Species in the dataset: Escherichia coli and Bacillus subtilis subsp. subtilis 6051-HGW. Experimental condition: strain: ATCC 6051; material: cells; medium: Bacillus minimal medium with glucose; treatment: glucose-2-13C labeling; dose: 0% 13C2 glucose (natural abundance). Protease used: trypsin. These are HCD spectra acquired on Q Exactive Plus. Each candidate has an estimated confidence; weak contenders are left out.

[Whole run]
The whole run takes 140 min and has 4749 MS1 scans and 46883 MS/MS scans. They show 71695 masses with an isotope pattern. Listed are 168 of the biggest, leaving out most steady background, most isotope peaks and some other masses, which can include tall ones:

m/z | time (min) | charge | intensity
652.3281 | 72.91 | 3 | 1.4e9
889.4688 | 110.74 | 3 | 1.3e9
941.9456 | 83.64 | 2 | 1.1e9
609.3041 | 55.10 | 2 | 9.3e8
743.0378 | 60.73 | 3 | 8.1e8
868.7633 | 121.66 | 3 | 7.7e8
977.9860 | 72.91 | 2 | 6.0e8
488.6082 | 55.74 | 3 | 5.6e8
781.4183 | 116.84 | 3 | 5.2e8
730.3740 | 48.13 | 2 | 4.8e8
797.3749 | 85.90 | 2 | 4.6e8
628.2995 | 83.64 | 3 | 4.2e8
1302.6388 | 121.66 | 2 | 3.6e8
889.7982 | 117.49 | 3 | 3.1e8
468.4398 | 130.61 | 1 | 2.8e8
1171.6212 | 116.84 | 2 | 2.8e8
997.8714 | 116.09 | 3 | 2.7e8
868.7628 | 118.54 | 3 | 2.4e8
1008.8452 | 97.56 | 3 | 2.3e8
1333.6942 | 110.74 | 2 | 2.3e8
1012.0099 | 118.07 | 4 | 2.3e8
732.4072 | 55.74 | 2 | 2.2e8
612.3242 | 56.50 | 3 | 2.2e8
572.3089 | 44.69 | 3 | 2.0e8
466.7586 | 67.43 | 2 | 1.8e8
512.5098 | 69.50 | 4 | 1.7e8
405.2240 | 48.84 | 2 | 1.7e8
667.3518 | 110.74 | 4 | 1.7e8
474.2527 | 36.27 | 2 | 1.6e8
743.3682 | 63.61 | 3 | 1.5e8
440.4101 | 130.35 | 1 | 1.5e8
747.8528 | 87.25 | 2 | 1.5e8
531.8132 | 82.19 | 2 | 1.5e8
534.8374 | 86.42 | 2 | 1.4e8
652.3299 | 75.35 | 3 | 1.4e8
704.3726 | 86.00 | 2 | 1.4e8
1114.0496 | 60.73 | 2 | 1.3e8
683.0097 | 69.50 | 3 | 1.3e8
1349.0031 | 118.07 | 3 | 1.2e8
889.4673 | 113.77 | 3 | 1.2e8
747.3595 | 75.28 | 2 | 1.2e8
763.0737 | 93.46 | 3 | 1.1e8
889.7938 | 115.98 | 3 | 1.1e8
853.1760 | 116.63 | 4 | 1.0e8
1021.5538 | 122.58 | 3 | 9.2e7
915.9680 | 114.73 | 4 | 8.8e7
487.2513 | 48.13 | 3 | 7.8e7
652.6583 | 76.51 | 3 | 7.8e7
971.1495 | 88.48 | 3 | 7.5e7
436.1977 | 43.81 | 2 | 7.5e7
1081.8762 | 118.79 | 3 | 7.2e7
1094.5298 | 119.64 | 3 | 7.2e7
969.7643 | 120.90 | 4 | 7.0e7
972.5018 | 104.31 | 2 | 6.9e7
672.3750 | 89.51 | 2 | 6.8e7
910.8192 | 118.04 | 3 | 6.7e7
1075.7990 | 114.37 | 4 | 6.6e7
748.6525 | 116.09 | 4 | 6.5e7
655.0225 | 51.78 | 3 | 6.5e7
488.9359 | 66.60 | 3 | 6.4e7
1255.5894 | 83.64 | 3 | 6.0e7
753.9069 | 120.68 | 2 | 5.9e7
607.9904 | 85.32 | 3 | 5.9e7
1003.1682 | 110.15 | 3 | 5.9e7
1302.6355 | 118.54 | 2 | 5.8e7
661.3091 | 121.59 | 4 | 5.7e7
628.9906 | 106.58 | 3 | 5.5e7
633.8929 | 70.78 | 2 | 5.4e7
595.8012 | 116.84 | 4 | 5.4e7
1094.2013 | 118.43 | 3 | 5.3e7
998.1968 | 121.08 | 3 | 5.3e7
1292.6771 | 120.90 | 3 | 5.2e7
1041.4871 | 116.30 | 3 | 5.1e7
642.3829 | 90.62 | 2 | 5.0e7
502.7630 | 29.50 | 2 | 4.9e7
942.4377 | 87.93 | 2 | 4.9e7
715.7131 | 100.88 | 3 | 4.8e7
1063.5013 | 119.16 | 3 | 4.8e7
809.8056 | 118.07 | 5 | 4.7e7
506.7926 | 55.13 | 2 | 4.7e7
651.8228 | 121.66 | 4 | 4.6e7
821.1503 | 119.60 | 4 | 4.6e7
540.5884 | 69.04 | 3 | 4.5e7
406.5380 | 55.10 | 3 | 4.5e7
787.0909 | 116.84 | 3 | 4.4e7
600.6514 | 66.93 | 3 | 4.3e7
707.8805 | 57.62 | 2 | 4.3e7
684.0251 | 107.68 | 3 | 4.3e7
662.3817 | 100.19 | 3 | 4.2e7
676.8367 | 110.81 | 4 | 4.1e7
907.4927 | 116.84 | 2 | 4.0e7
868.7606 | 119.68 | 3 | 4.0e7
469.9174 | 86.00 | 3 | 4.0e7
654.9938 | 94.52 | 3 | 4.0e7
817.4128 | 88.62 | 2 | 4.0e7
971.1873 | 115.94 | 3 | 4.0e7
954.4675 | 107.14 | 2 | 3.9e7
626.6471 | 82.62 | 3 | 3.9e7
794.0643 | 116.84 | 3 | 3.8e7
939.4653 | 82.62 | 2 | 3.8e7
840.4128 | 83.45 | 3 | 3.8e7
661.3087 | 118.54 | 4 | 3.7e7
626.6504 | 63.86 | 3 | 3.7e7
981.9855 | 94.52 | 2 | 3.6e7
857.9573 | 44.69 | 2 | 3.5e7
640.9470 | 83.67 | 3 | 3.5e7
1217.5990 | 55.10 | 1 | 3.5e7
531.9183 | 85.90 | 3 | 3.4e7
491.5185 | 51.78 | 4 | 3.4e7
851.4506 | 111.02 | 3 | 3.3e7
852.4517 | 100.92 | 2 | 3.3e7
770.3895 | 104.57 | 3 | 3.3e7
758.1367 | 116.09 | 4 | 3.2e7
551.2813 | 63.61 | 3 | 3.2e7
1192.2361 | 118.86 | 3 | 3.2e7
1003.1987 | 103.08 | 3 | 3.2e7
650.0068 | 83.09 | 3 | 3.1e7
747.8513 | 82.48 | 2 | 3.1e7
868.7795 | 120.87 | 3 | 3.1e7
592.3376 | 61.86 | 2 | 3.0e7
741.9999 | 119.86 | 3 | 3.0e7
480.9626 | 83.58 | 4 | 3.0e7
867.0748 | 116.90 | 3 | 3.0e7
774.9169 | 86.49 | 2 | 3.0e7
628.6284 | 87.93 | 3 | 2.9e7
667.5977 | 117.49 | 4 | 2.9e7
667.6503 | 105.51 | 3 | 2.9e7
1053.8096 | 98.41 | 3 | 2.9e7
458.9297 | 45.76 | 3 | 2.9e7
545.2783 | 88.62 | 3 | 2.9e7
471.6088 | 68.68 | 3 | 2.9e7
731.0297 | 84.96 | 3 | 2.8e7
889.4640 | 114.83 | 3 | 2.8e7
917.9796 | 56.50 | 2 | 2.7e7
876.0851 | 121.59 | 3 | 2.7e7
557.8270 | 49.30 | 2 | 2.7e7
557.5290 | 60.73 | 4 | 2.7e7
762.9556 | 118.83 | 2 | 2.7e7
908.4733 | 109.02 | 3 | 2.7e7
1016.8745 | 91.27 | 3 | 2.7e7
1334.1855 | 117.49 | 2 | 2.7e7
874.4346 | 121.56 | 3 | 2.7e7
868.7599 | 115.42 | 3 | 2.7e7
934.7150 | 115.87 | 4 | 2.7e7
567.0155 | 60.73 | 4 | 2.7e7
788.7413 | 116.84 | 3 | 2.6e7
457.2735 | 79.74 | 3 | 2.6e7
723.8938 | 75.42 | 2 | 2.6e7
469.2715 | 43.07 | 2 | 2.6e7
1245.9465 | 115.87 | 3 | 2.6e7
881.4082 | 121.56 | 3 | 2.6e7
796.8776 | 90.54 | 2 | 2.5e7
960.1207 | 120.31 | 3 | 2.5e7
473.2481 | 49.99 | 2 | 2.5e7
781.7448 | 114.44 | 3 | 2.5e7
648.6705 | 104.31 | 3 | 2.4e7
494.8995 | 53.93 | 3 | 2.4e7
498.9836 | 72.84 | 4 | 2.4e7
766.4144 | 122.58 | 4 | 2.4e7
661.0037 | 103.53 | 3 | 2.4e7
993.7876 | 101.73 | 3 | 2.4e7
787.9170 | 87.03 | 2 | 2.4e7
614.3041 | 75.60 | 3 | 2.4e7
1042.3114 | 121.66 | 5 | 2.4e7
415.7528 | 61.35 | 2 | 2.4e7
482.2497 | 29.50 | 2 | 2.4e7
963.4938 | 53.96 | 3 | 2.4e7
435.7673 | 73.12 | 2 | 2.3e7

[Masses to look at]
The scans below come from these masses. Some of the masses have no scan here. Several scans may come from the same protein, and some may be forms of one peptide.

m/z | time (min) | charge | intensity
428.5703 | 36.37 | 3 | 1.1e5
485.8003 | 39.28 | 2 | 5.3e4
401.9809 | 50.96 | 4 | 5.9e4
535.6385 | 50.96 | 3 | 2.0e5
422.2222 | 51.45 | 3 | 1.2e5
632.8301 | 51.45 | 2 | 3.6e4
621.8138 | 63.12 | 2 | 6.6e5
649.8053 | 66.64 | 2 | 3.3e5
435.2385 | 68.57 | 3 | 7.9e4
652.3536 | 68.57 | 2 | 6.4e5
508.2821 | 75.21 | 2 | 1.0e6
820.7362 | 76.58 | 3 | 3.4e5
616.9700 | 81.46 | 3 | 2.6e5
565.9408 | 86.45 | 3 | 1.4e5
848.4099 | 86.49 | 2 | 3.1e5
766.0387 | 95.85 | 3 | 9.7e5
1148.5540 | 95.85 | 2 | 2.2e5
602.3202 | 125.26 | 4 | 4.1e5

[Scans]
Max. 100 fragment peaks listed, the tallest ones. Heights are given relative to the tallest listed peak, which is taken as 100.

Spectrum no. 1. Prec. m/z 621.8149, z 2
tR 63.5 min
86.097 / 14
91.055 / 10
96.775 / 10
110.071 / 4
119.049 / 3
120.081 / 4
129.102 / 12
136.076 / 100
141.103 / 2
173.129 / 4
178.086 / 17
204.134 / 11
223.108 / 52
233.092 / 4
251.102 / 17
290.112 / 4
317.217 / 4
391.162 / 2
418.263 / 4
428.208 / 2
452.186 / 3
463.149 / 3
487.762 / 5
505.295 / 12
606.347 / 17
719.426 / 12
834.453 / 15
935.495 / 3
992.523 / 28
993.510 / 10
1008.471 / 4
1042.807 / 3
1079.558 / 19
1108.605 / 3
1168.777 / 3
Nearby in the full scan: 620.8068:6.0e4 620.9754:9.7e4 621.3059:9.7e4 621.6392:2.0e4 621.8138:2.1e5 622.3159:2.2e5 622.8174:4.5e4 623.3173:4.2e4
Hits: {"YSGTDLTSTLGK": 0.99}
Source protein: Glycine betaine/carnitine/choline-binding protein OpuCC (opuCC, O32243)
Peak labels:
m/z 204.134: y2 +GK
m/z 317.217: y3 +L
m/z 418.263: y4 +T
m/z 505.295: y5 +S
m/z 606.347: y6 +T
m/z 719.426: y7 +L
m/z 834.453: y8 +D
m/z 935.495: y9 +T
m/z 992.523: y10 +G
m/z 1079.558: y11 +S
m/z 251.102: b2 +YS
m/z 129.102: y1-18
m/z 487.762: y10-18^2+
m/z 233.092: b2-18
m/z 290.112: b3-18
m/z 391.162: b4-18
m/z 223.108: a2
m/z 86.097: imm(L/I)
m/z 136.076: imm(Y)

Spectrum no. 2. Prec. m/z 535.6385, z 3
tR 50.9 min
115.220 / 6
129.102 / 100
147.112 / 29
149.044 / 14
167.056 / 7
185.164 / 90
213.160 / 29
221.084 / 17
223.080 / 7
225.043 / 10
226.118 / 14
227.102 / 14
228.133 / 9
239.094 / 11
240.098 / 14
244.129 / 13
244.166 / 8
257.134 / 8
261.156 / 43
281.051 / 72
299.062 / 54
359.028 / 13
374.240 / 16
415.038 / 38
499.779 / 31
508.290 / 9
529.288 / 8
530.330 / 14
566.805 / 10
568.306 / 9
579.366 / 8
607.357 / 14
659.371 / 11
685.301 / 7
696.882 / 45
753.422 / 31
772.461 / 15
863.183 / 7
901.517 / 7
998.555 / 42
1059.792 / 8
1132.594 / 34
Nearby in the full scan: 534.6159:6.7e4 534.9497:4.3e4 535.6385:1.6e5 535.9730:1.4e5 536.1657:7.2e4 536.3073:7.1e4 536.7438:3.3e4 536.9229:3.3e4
Hits: {"VLKEHPELEGVINK": 0.99}
Source protein: Glycine betaine/carnitine/choline-binding protein OpuCC (opuCC, O32243)
Peak labels:
m/z 147.112: y1 +K
m/z 261.156: y2 +N
m/z 374.240: y3 +I
m/z 530.330: y5 +GV
m/z 659.371: y6 +E
m/z 772.461: y7 +L
m/z 901.517: y8 +E
m/z 998.555: y9 +P
m/z 499.779: y9^2+
m/z 568.306: y10^2+ +H
m/z 696.882: y12^2+ +KE
m/z 753.422: y13^2+ +L
m/z 213.160: b2 +VL
m/z 607.357: b5 +KEH
m/z 1132.594: b10
m/z 566.805: b10^2+
m/z 129.102: y1-18
m/z 244.129: y2-17
m/z 529.288: b9-18^2+
m/z 185.164: a2
m/z 227.102: int(PE)
m/z 228.133: int(IN)
m/z 508.290: int(LKEH)

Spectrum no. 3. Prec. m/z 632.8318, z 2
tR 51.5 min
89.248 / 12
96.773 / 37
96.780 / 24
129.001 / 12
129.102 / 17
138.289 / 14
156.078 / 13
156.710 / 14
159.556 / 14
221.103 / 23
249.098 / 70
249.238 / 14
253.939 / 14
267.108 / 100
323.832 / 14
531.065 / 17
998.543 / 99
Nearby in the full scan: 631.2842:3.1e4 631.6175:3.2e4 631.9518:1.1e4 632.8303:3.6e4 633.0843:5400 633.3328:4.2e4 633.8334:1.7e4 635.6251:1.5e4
Hits: {"EHPELEGVINK": 0.60, "other": 0.40}
Source protein: Glycine betaine/carnitine/choline-binding protein OpuCC (opuCC, O32243), if the peptide is right
Peak labels:
m/z 998.543: y9
m/z 267.108: b2 +EH
m/z 129.102: y1-18
m/z 249.098: b2-18

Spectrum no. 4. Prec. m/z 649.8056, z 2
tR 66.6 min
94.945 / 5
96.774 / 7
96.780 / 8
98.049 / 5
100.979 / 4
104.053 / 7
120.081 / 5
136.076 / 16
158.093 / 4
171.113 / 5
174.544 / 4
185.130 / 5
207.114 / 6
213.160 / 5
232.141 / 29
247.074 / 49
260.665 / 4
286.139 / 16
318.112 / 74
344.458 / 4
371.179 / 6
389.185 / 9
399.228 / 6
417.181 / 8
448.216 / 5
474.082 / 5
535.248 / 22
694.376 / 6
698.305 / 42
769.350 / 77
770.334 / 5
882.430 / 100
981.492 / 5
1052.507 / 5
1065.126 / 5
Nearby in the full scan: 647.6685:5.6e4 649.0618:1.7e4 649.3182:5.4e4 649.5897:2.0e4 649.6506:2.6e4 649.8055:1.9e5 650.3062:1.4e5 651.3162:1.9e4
Hits: {"MDAVLAYSTDGR": 0.99}
Source protein: Glycine betaine/carnitine/choline-binding protein OpuCC (opuCC, O32243)
Peak labels:
m/z 232.141: y2 +GR
m/z 448.216: y4 +TD
m/z 535.248: y5 +S
m/z 698.305: y6 +Y
m/z 769.350: y7 +A
m/z 882.430: y8 +L
m/z 981.492: y9 +V
m/z 247.074: b2 +MD
m/z 318.112: b3 +A
m/z 417.181: b4 +V
m/z 158.093: y1-17
m/z 389.185: a4
m/z 171.113: int(AV)
m/z 185.130: int(LA)
m/z 213.160: int(VL)
m/z 286.139: int(DAV)
m/z 104.053: imm(M)
m/z 136.076: imm(Y)

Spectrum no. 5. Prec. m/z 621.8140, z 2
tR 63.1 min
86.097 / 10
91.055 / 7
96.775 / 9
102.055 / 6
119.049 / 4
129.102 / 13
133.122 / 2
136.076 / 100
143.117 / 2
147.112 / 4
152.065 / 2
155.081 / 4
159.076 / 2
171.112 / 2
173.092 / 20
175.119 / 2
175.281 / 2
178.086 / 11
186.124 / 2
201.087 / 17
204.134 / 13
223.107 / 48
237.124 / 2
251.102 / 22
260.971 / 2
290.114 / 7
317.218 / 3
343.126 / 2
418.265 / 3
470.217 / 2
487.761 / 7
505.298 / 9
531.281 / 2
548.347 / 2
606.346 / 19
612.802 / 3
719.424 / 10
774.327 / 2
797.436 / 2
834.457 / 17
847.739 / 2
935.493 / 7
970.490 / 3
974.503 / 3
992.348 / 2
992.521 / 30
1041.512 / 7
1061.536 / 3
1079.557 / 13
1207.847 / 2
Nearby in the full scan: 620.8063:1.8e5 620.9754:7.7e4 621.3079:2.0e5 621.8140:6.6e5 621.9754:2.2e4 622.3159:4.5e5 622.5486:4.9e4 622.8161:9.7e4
Same precursor as scan 1 and at about the same time. The peaks in common include scan 1's y4, y5, y6, y7, y8, y9, y10 and y11.
Hits: {"YSGTDLTSTLGK": 0.99}
Source protein: Glycine betaine/carnitine/choline-binding protein OpuCC (opuCC, O32243)
Peak labels:
m/z 147.112: y1 +K
m/z 204.134: y2 +G
m/z 317.218: y3 +L
m/z 418.265: y4 +T
m/z 505.298: y5 +S
m/z 606.346: y6 +T
m/z 719.424: y7 +L
m/z 834.457: y8 +D
m/z 935.493: y9 +T
m/z 992.521: y10 +G
m/z 1079.557: y11 +S
m/z 251.102: b2 +YS
m/z 129.102: y1-18
m/z 186.124: y2-18
m/z 974.503: y10-18
m/z 487.761: y10-18^2+
m/z 1061.536: y11-18
m/z 531.281: y11-18^2+
m/z 290.114: b3-18
m/z 223.107: a2
m/z 612.802: p-18^2+
m/z 143.117: int(LG-28)
m/z 159.076: int(GT)
m/z 171.112: int(LG)
m/z 86.097: imm(L/I)
m/z 136.076: imm(Y)

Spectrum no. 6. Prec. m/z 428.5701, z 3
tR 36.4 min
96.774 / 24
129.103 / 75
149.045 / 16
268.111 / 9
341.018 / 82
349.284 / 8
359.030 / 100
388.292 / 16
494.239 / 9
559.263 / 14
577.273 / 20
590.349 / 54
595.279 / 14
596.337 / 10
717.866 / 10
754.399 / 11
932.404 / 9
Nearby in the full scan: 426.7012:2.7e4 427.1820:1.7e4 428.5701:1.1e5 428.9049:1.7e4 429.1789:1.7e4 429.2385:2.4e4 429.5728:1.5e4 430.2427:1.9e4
Hits: {"EHINTVSDLKK": 0.90}
Source protein: Glycine betaine/carnitine/choline-binding protein OpuCC (opuCC, O32243)
Peak labels:
m/z 388.292: y3 +LKK
m/z 590.349: y5 +SD
m/z 494.239: b4
m/z 595.279: b5 +T
m/z 129.103: y1-18
m/z 577.273: b5-18

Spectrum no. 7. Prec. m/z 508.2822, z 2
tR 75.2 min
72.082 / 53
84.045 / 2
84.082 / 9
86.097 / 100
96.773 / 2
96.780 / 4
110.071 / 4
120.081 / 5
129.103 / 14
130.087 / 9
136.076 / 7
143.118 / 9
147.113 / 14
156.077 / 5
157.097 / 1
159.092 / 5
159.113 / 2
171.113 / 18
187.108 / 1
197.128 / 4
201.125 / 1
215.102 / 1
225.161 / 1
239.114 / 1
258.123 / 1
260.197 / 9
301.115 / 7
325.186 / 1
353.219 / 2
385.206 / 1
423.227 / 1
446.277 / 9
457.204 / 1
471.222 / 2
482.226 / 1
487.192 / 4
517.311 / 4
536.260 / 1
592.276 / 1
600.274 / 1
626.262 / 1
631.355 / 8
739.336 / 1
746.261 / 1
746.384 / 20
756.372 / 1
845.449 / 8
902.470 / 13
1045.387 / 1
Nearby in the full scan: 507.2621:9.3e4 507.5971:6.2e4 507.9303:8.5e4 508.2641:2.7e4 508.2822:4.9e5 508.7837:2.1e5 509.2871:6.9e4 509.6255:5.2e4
Hits: {"LGVDNAWLK": 0.99}
Source protein: Glycine betaine/carnitine/choline-binding protein OpuCC (opuCC, O32243)
Peak labels:
m/z 147.113: y1 +K
m/z 260.197: y2 +L
m/z 446.277: y3 +W
m/z 517.311: y4 +A
m/z 631.355: y5 +N
m/z 746.384: y6 +D
m/z 845.449: y7 +V
m/z 423.227: y7^2+
m/z 902.470: y8 +G
m/z 171.113: b2 +LG
m/z 385.206: b4 +VD
m/z 756.372: b7 +NAW
m/z 129.103: y1-18
m/z 130.087: y1-17
m/z 482.226: b5-17
m/z 739.336: b7-17
m/z 143.118: a2
m/z 157.097: int(GV)
m/z 187.108: int(VD-28)
m/z 215.102: int(VD)
m/z 258.123: int(AW)
m/z 301.115: int(DNA)
m/z 487.192: int(DNAW)
m/z 72.082: imm(V)
m/z 84.082: imm(K-17)
m/z 86.097: imm(L/I)
m/z 159.092: imm(W)

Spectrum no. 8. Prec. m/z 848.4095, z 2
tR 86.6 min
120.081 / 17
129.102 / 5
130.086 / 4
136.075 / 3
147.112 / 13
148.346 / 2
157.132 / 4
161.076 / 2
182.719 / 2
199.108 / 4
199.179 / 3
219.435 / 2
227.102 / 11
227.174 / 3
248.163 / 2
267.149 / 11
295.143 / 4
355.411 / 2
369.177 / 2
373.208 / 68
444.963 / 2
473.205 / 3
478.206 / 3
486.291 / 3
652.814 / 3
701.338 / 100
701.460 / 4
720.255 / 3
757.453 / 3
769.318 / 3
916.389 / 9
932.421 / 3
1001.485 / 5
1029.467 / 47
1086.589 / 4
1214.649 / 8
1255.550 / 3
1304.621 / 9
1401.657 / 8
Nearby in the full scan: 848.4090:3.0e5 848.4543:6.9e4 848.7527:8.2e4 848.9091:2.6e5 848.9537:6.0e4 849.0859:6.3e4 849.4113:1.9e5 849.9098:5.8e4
Hits: {"FFPPYDC[Carbamidomethyl]SPVIPEK": 0.90}
Source protein: Glycine betaine/carnitine/choline-binding protein OpuCC (opuCC, O32243)
Peak labels:
m/z 147.112: y1 +K
m/z 373.208: y3 +PE
m/z 486.291: y4 +I
m/z 1304.621: y11
m/z 652.814: y11^2+
m/z 1401.657: y12 +P
m/z 701.338: y12^2+
m/z 295.143: b2 +FF
m/z 129.102: y1-18
m/z 130.086: y1-17
m/z 267.149: a2
m/z 199.108: int(PE-28)
m/z 227.102: int(PE)
m/z 473.205: int(PPYD)
m/z 120.081: imm(F)
m/z 136.075: imm(Y)

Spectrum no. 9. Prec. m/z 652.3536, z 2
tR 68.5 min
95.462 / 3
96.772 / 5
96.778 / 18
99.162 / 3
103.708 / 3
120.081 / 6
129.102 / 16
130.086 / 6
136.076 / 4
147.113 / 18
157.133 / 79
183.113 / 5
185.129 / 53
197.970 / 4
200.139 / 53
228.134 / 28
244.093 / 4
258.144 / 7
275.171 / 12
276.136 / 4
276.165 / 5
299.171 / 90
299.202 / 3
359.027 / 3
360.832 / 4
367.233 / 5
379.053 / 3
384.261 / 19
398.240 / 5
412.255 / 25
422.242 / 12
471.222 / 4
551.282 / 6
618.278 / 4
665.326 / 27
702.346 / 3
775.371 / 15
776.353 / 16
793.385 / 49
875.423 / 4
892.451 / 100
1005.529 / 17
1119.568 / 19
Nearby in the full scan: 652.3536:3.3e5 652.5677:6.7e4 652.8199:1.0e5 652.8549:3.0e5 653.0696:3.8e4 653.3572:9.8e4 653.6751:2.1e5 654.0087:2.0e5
Hits: {"ALNIVQNEFQK": 0.99}
Source protein: Glycine betaine/carnitine/choline-binding protein OpuCC (opuCC, O32243)
Peak labels:
m/z 147.113: y1 +K
m/z 275.171: y2 +Q
m/z 422.242: y3 +F
m/z 551.282: y4 +E
m/z 665.326: y5 +N
m/z 793.385: y6 +Q
m/z 892.451: y7 +V
m/z 1005.529: y8 +I
m/z 185.129: b2 +AL
m/z 299.171: b3 +N
m/z 412.255: b4 +I
m/z 129.102: y1-18
m/z 130.086: y1-17
m/z 258.144: y2-17
m/z 775.371: y6-18
m/z 776.353: y6-17
m/z 875.423: y7-17
m/z 157.133: a2
m/z 384.261: a4
m/z 200.139: int(LN-28)
m/z 228.134: int(LN)
m/z 244.093: int(NE)
m/z 276.136: int(FQ)
m/z 471.222: int(VQNE)
m/z 120.081: imm(F)

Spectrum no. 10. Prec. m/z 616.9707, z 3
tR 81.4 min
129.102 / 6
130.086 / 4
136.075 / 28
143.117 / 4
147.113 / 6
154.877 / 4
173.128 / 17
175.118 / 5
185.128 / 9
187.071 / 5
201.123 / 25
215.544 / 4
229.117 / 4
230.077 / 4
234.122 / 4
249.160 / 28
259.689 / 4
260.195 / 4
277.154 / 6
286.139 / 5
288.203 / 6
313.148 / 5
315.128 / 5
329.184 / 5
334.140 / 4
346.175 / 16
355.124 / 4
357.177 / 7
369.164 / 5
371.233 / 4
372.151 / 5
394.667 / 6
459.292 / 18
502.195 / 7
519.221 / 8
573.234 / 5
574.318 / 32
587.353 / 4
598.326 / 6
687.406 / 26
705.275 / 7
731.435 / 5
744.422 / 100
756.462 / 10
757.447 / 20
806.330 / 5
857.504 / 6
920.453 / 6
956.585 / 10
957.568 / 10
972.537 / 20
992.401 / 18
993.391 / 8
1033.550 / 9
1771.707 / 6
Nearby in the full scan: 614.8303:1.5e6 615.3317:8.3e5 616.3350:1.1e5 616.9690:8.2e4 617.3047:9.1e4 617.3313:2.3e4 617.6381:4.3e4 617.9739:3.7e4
Hits: {"FADNAADTADIGLDAQLK": 0.75, "other": 0.25}
Peak labels:
m/z 147.113: y1 +K
m/z 260.195: y2 +L
m/z 459.292: y4 +AQ
m/z 574.318: y5 +D
m/z 687.406: y6 +L
m/z 744.422: y7 +G
m/z 857.504: y8 +I
m/z 972.537: y9 +D
m/z 334.140: b3 +FAD
m/z 519.221: b5 +NA
m/z 705.275: b7 +AD
m/z 806.330: b8 +T
m/z 992.401: b10 +AD
m/z 129.102: y1-18
m/z 130.086: y1-17
m/z 371.233: y3-17
m/z 502.195: b5-17
m/z 573.234: b6-17
m/z 187.071: int(AD)
m/z 201.123: int(DI-28)
m/z 229.117: int(DI)
m/z 230.077: int(DN)
m/z 286.139: int(DIG)
m/z 315.128: int(DAQ)
m/z 357.177: int(ADIG)
m/z 372.151: int(ADNA)

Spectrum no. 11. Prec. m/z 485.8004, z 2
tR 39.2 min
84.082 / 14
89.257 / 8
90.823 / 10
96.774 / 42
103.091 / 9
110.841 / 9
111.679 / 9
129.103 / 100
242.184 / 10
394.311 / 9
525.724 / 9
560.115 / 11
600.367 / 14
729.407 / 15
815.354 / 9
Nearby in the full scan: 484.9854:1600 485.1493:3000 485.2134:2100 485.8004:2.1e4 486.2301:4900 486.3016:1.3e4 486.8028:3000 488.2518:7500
Hits: {"LKEPSVVAK": 0.90}
Source protein: Glycine betaine/carnitine/choline-binding protein OpuCC (opuCC, O32243) (or a close relative)
Peak labels:
m/z 600.367: y6
m/z 729.407: y7 +E
m/z 242.184: b2 +LK
m/z 129.103: y1-18
m/z 84.082: imm(K-17)

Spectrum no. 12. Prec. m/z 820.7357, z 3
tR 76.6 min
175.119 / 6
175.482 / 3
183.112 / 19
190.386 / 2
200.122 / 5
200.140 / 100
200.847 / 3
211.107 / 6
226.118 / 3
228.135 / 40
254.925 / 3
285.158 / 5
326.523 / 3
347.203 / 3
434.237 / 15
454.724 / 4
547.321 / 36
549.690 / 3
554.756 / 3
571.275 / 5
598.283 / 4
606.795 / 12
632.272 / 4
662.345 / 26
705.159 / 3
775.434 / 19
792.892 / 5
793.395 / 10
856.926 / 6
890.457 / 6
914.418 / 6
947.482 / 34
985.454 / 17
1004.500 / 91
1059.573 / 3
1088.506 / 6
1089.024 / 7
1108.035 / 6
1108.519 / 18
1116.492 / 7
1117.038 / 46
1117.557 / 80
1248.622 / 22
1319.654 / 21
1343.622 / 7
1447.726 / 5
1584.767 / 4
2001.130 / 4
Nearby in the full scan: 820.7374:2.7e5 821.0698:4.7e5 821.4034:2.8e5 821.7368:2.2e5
Hits: {"NLGSNYVQHQAMLGGDIDISATR": 0.99}
Source protein: Glycine betaine/carnitine/choline-binding protein OpuCC (opuCC, O32243)
Peak labels:
m/z 175.119: y1 +R
m/z 347.203: y3 +AT
m/z 434.237: y4 +S
m/z 547.321: y5 +I
m/z 662.345: y6 +D
m/z 775.434: y7 +I
m/z 890.457: y8 +D
m/z 947.482: y9 +G
m/z 1004.500: y10 +G
m/z 1248.622: y12 +ML
m/z 1319.654: y13 +A
m/z 1447.726: y14 +Q
m/z 1584.767: y15 +H
m/z 792.892: y15^2+
m/z 856.926: y16^2+ +Q
m/z 1117.038: y21^2+
m/z 228.135: b2 +NL
m/z 285.158: b3 +G
m/z 571.275: b10^2+
m/z 606.795: b11^2+ +A
m/z 1343.622: b12 +M
m/z 1108.035: y21-18^2+
m/z 1108.519: y21-17^2+
m/z 211.107: b2-17
m/z 632.272: b6-17
m/z 598.283: b11-17^2+
m/z 200.140: a2

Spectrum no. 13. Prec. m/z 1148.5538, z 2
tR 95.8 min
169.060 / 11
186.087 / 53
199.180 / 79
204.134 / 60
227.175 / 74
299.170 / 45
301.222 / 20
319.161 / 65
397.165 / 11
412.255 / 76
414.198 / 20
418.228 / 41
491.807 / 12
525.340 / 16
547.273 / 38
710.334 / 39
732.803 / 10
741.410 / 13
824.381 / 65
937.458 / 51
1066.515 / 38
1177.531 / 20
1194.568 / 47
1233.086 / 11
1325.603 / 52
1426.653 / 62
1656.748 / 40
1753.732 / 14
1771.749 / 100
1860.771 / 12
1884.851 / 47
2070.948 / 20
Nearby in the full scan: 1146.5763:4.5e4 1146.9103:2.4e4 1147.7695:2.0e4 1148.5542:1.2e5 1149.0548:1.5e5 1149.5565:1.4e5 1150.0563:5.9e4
Hits: {"LIGQIDTETMQELNYEVDGK": 0.99}
Source protein: Glycine betaine/carnitine/choline-binding protein OpuCC (opuCC, O32243)
Peak labels:
m/z 204.134: y2 +GK
m/z 319.161: y3 +D
m/z 418.228: y4 +V
m/z 547.273: y5 +E
m/z 710.334: y6 +Y
m/z 824.381: y7 +N
m/z 937.458: y8 +L
m/z 1066.515: y9 +E
m/z 1194.568: y10 +Q
m/z 1325.603: y11 +M
m/z 1426.653: y12 +T
m/z 1656.748: y14 +TE
m/z 1771.749: y15 +D
m/z 1884.851: y16 +I
m/z 227.175: b2 +LI
m/z 412.255: b4 +GQ
m/z 525.340: b5 +I
m/z 741.410: b7 +DT
m/z 1177.531: y10-17
m/z 1753.732: y15-18
m/z 199.180: a2
m/z 186.087: int(GQ)
m/z 299.170: int(IGQ)
m/z 414.198: int(GQID)

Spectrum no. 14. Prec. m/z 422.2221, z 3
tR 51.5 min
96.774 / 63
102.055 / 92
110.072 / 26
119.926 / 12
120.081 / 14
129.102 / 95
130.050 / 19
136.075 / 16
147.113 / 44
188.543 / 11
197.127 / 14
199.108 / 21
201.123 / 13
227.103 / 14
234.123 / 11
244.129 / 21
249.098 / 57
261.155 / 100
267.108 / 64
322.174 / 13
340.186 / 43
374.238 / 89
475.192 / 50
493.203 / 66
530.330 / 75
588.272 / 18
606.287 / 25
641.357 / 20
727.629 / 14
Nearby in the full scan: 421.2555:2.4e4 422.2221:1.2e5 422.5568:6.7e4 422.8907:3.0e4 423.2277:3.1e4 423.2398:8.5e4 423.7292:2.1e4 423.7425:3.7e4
Compared with scan 2, the neutral mass is about 340.25 Da lighter. The peaks in common include scan 2's y1, y2, y3 and y5. Moved by the same mass: that scan's b5 to 267.108 (b2 here).
Hits: {"EHPELEGVINK": 0.99}
Source protein: Glycine betaine/carnitine/choline-binding protein OpuCC (opuCC, O32243)
Peak labels:
m/z 147.113: y1 +K
m/z 261.155: y2 +N
m/z 374.238: y3 +I
m/z 530.330: y5 +GV
m/z 267.108: b2 +EH
m/z 493.203: b4 +PE
m/z 606.287: b5 +L
m/z 129.102: y1-18
m/z 244.129: y2-17
m/z 641.357: y6-18
m/z 249.098: b2-18
m/z 475.192: b4-18
m/z 588.272: b5-18
m/z 102.055: a1
m/z 199.108: int(PE-28)
m/z 227.103: int(PE)
m/z 322.174: int(PEL-18)
m/z 340.186: int(PEL)
m/z 110.072: imm(H)

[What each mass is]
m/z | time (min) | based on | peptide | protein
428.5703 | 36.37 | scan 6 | EHINTVSDLKK | opuCC
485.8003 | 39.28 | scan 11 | LKEPSVVAK | opuCC (or a close relative)
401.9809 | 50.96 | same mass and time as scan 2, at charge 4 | VLKEHPELEGVINK | opuCC
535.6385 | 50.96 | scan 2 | VLKEHPELEGVINK | opuCC
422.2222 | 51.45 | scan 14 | EHPELEGVINK | opuCC
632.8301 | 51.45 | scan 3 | EHPELEGVINK (uncertain) | opuCC, if the peptide is right
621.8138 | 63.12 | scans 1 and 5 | YSGTDLTSTLGK | opuCC
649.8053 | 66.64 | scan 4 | MDAVLAYSTDGR | opuCC
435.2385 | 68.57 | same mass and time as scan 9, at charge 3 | ALNIVQNEFQK | opuCC
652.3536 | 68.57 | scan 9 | ALNIVQNEFQK | opuCC
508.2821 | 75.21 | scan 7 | LGVDNAWLK | opuCC
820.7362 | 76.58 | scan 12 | NLGSNYVQHQAMLGGDIDISATR | opuCC
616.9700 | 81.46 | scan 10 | FADNAADTADIGLDAQLK (uncertain) | -
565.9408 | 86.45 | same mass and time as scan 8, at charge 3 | FFPPYDC[Carbamidomethyl]SPVIPEK | opuCC
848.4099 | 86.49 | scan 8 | FFPPYDC[Carbamidomethyl]SPVIPEK | opuCC
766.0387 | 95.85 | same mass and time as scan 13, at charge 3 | LIGQIDTETMQELNYEVDGK | opuCC
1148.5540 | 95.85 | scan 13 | LIGQIDTETMQELNYEVDGK | opuCC
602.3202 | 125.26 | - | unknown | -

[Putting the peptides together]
- Scans 1, 2, 4, 5, 6, 7, 8, 9, 11, 12, 13 and 14: 11 peptides of Glycine betaine/carnitine/choline-binding protein OpuCC (opuCC, O32243). These scans cover residues 68-102, 111-121, 149-159, 166-174, 211-222 and 237-293 of its 303 residues. 1 of the peptides could also come from a close relative. Scan 3 may belong here too.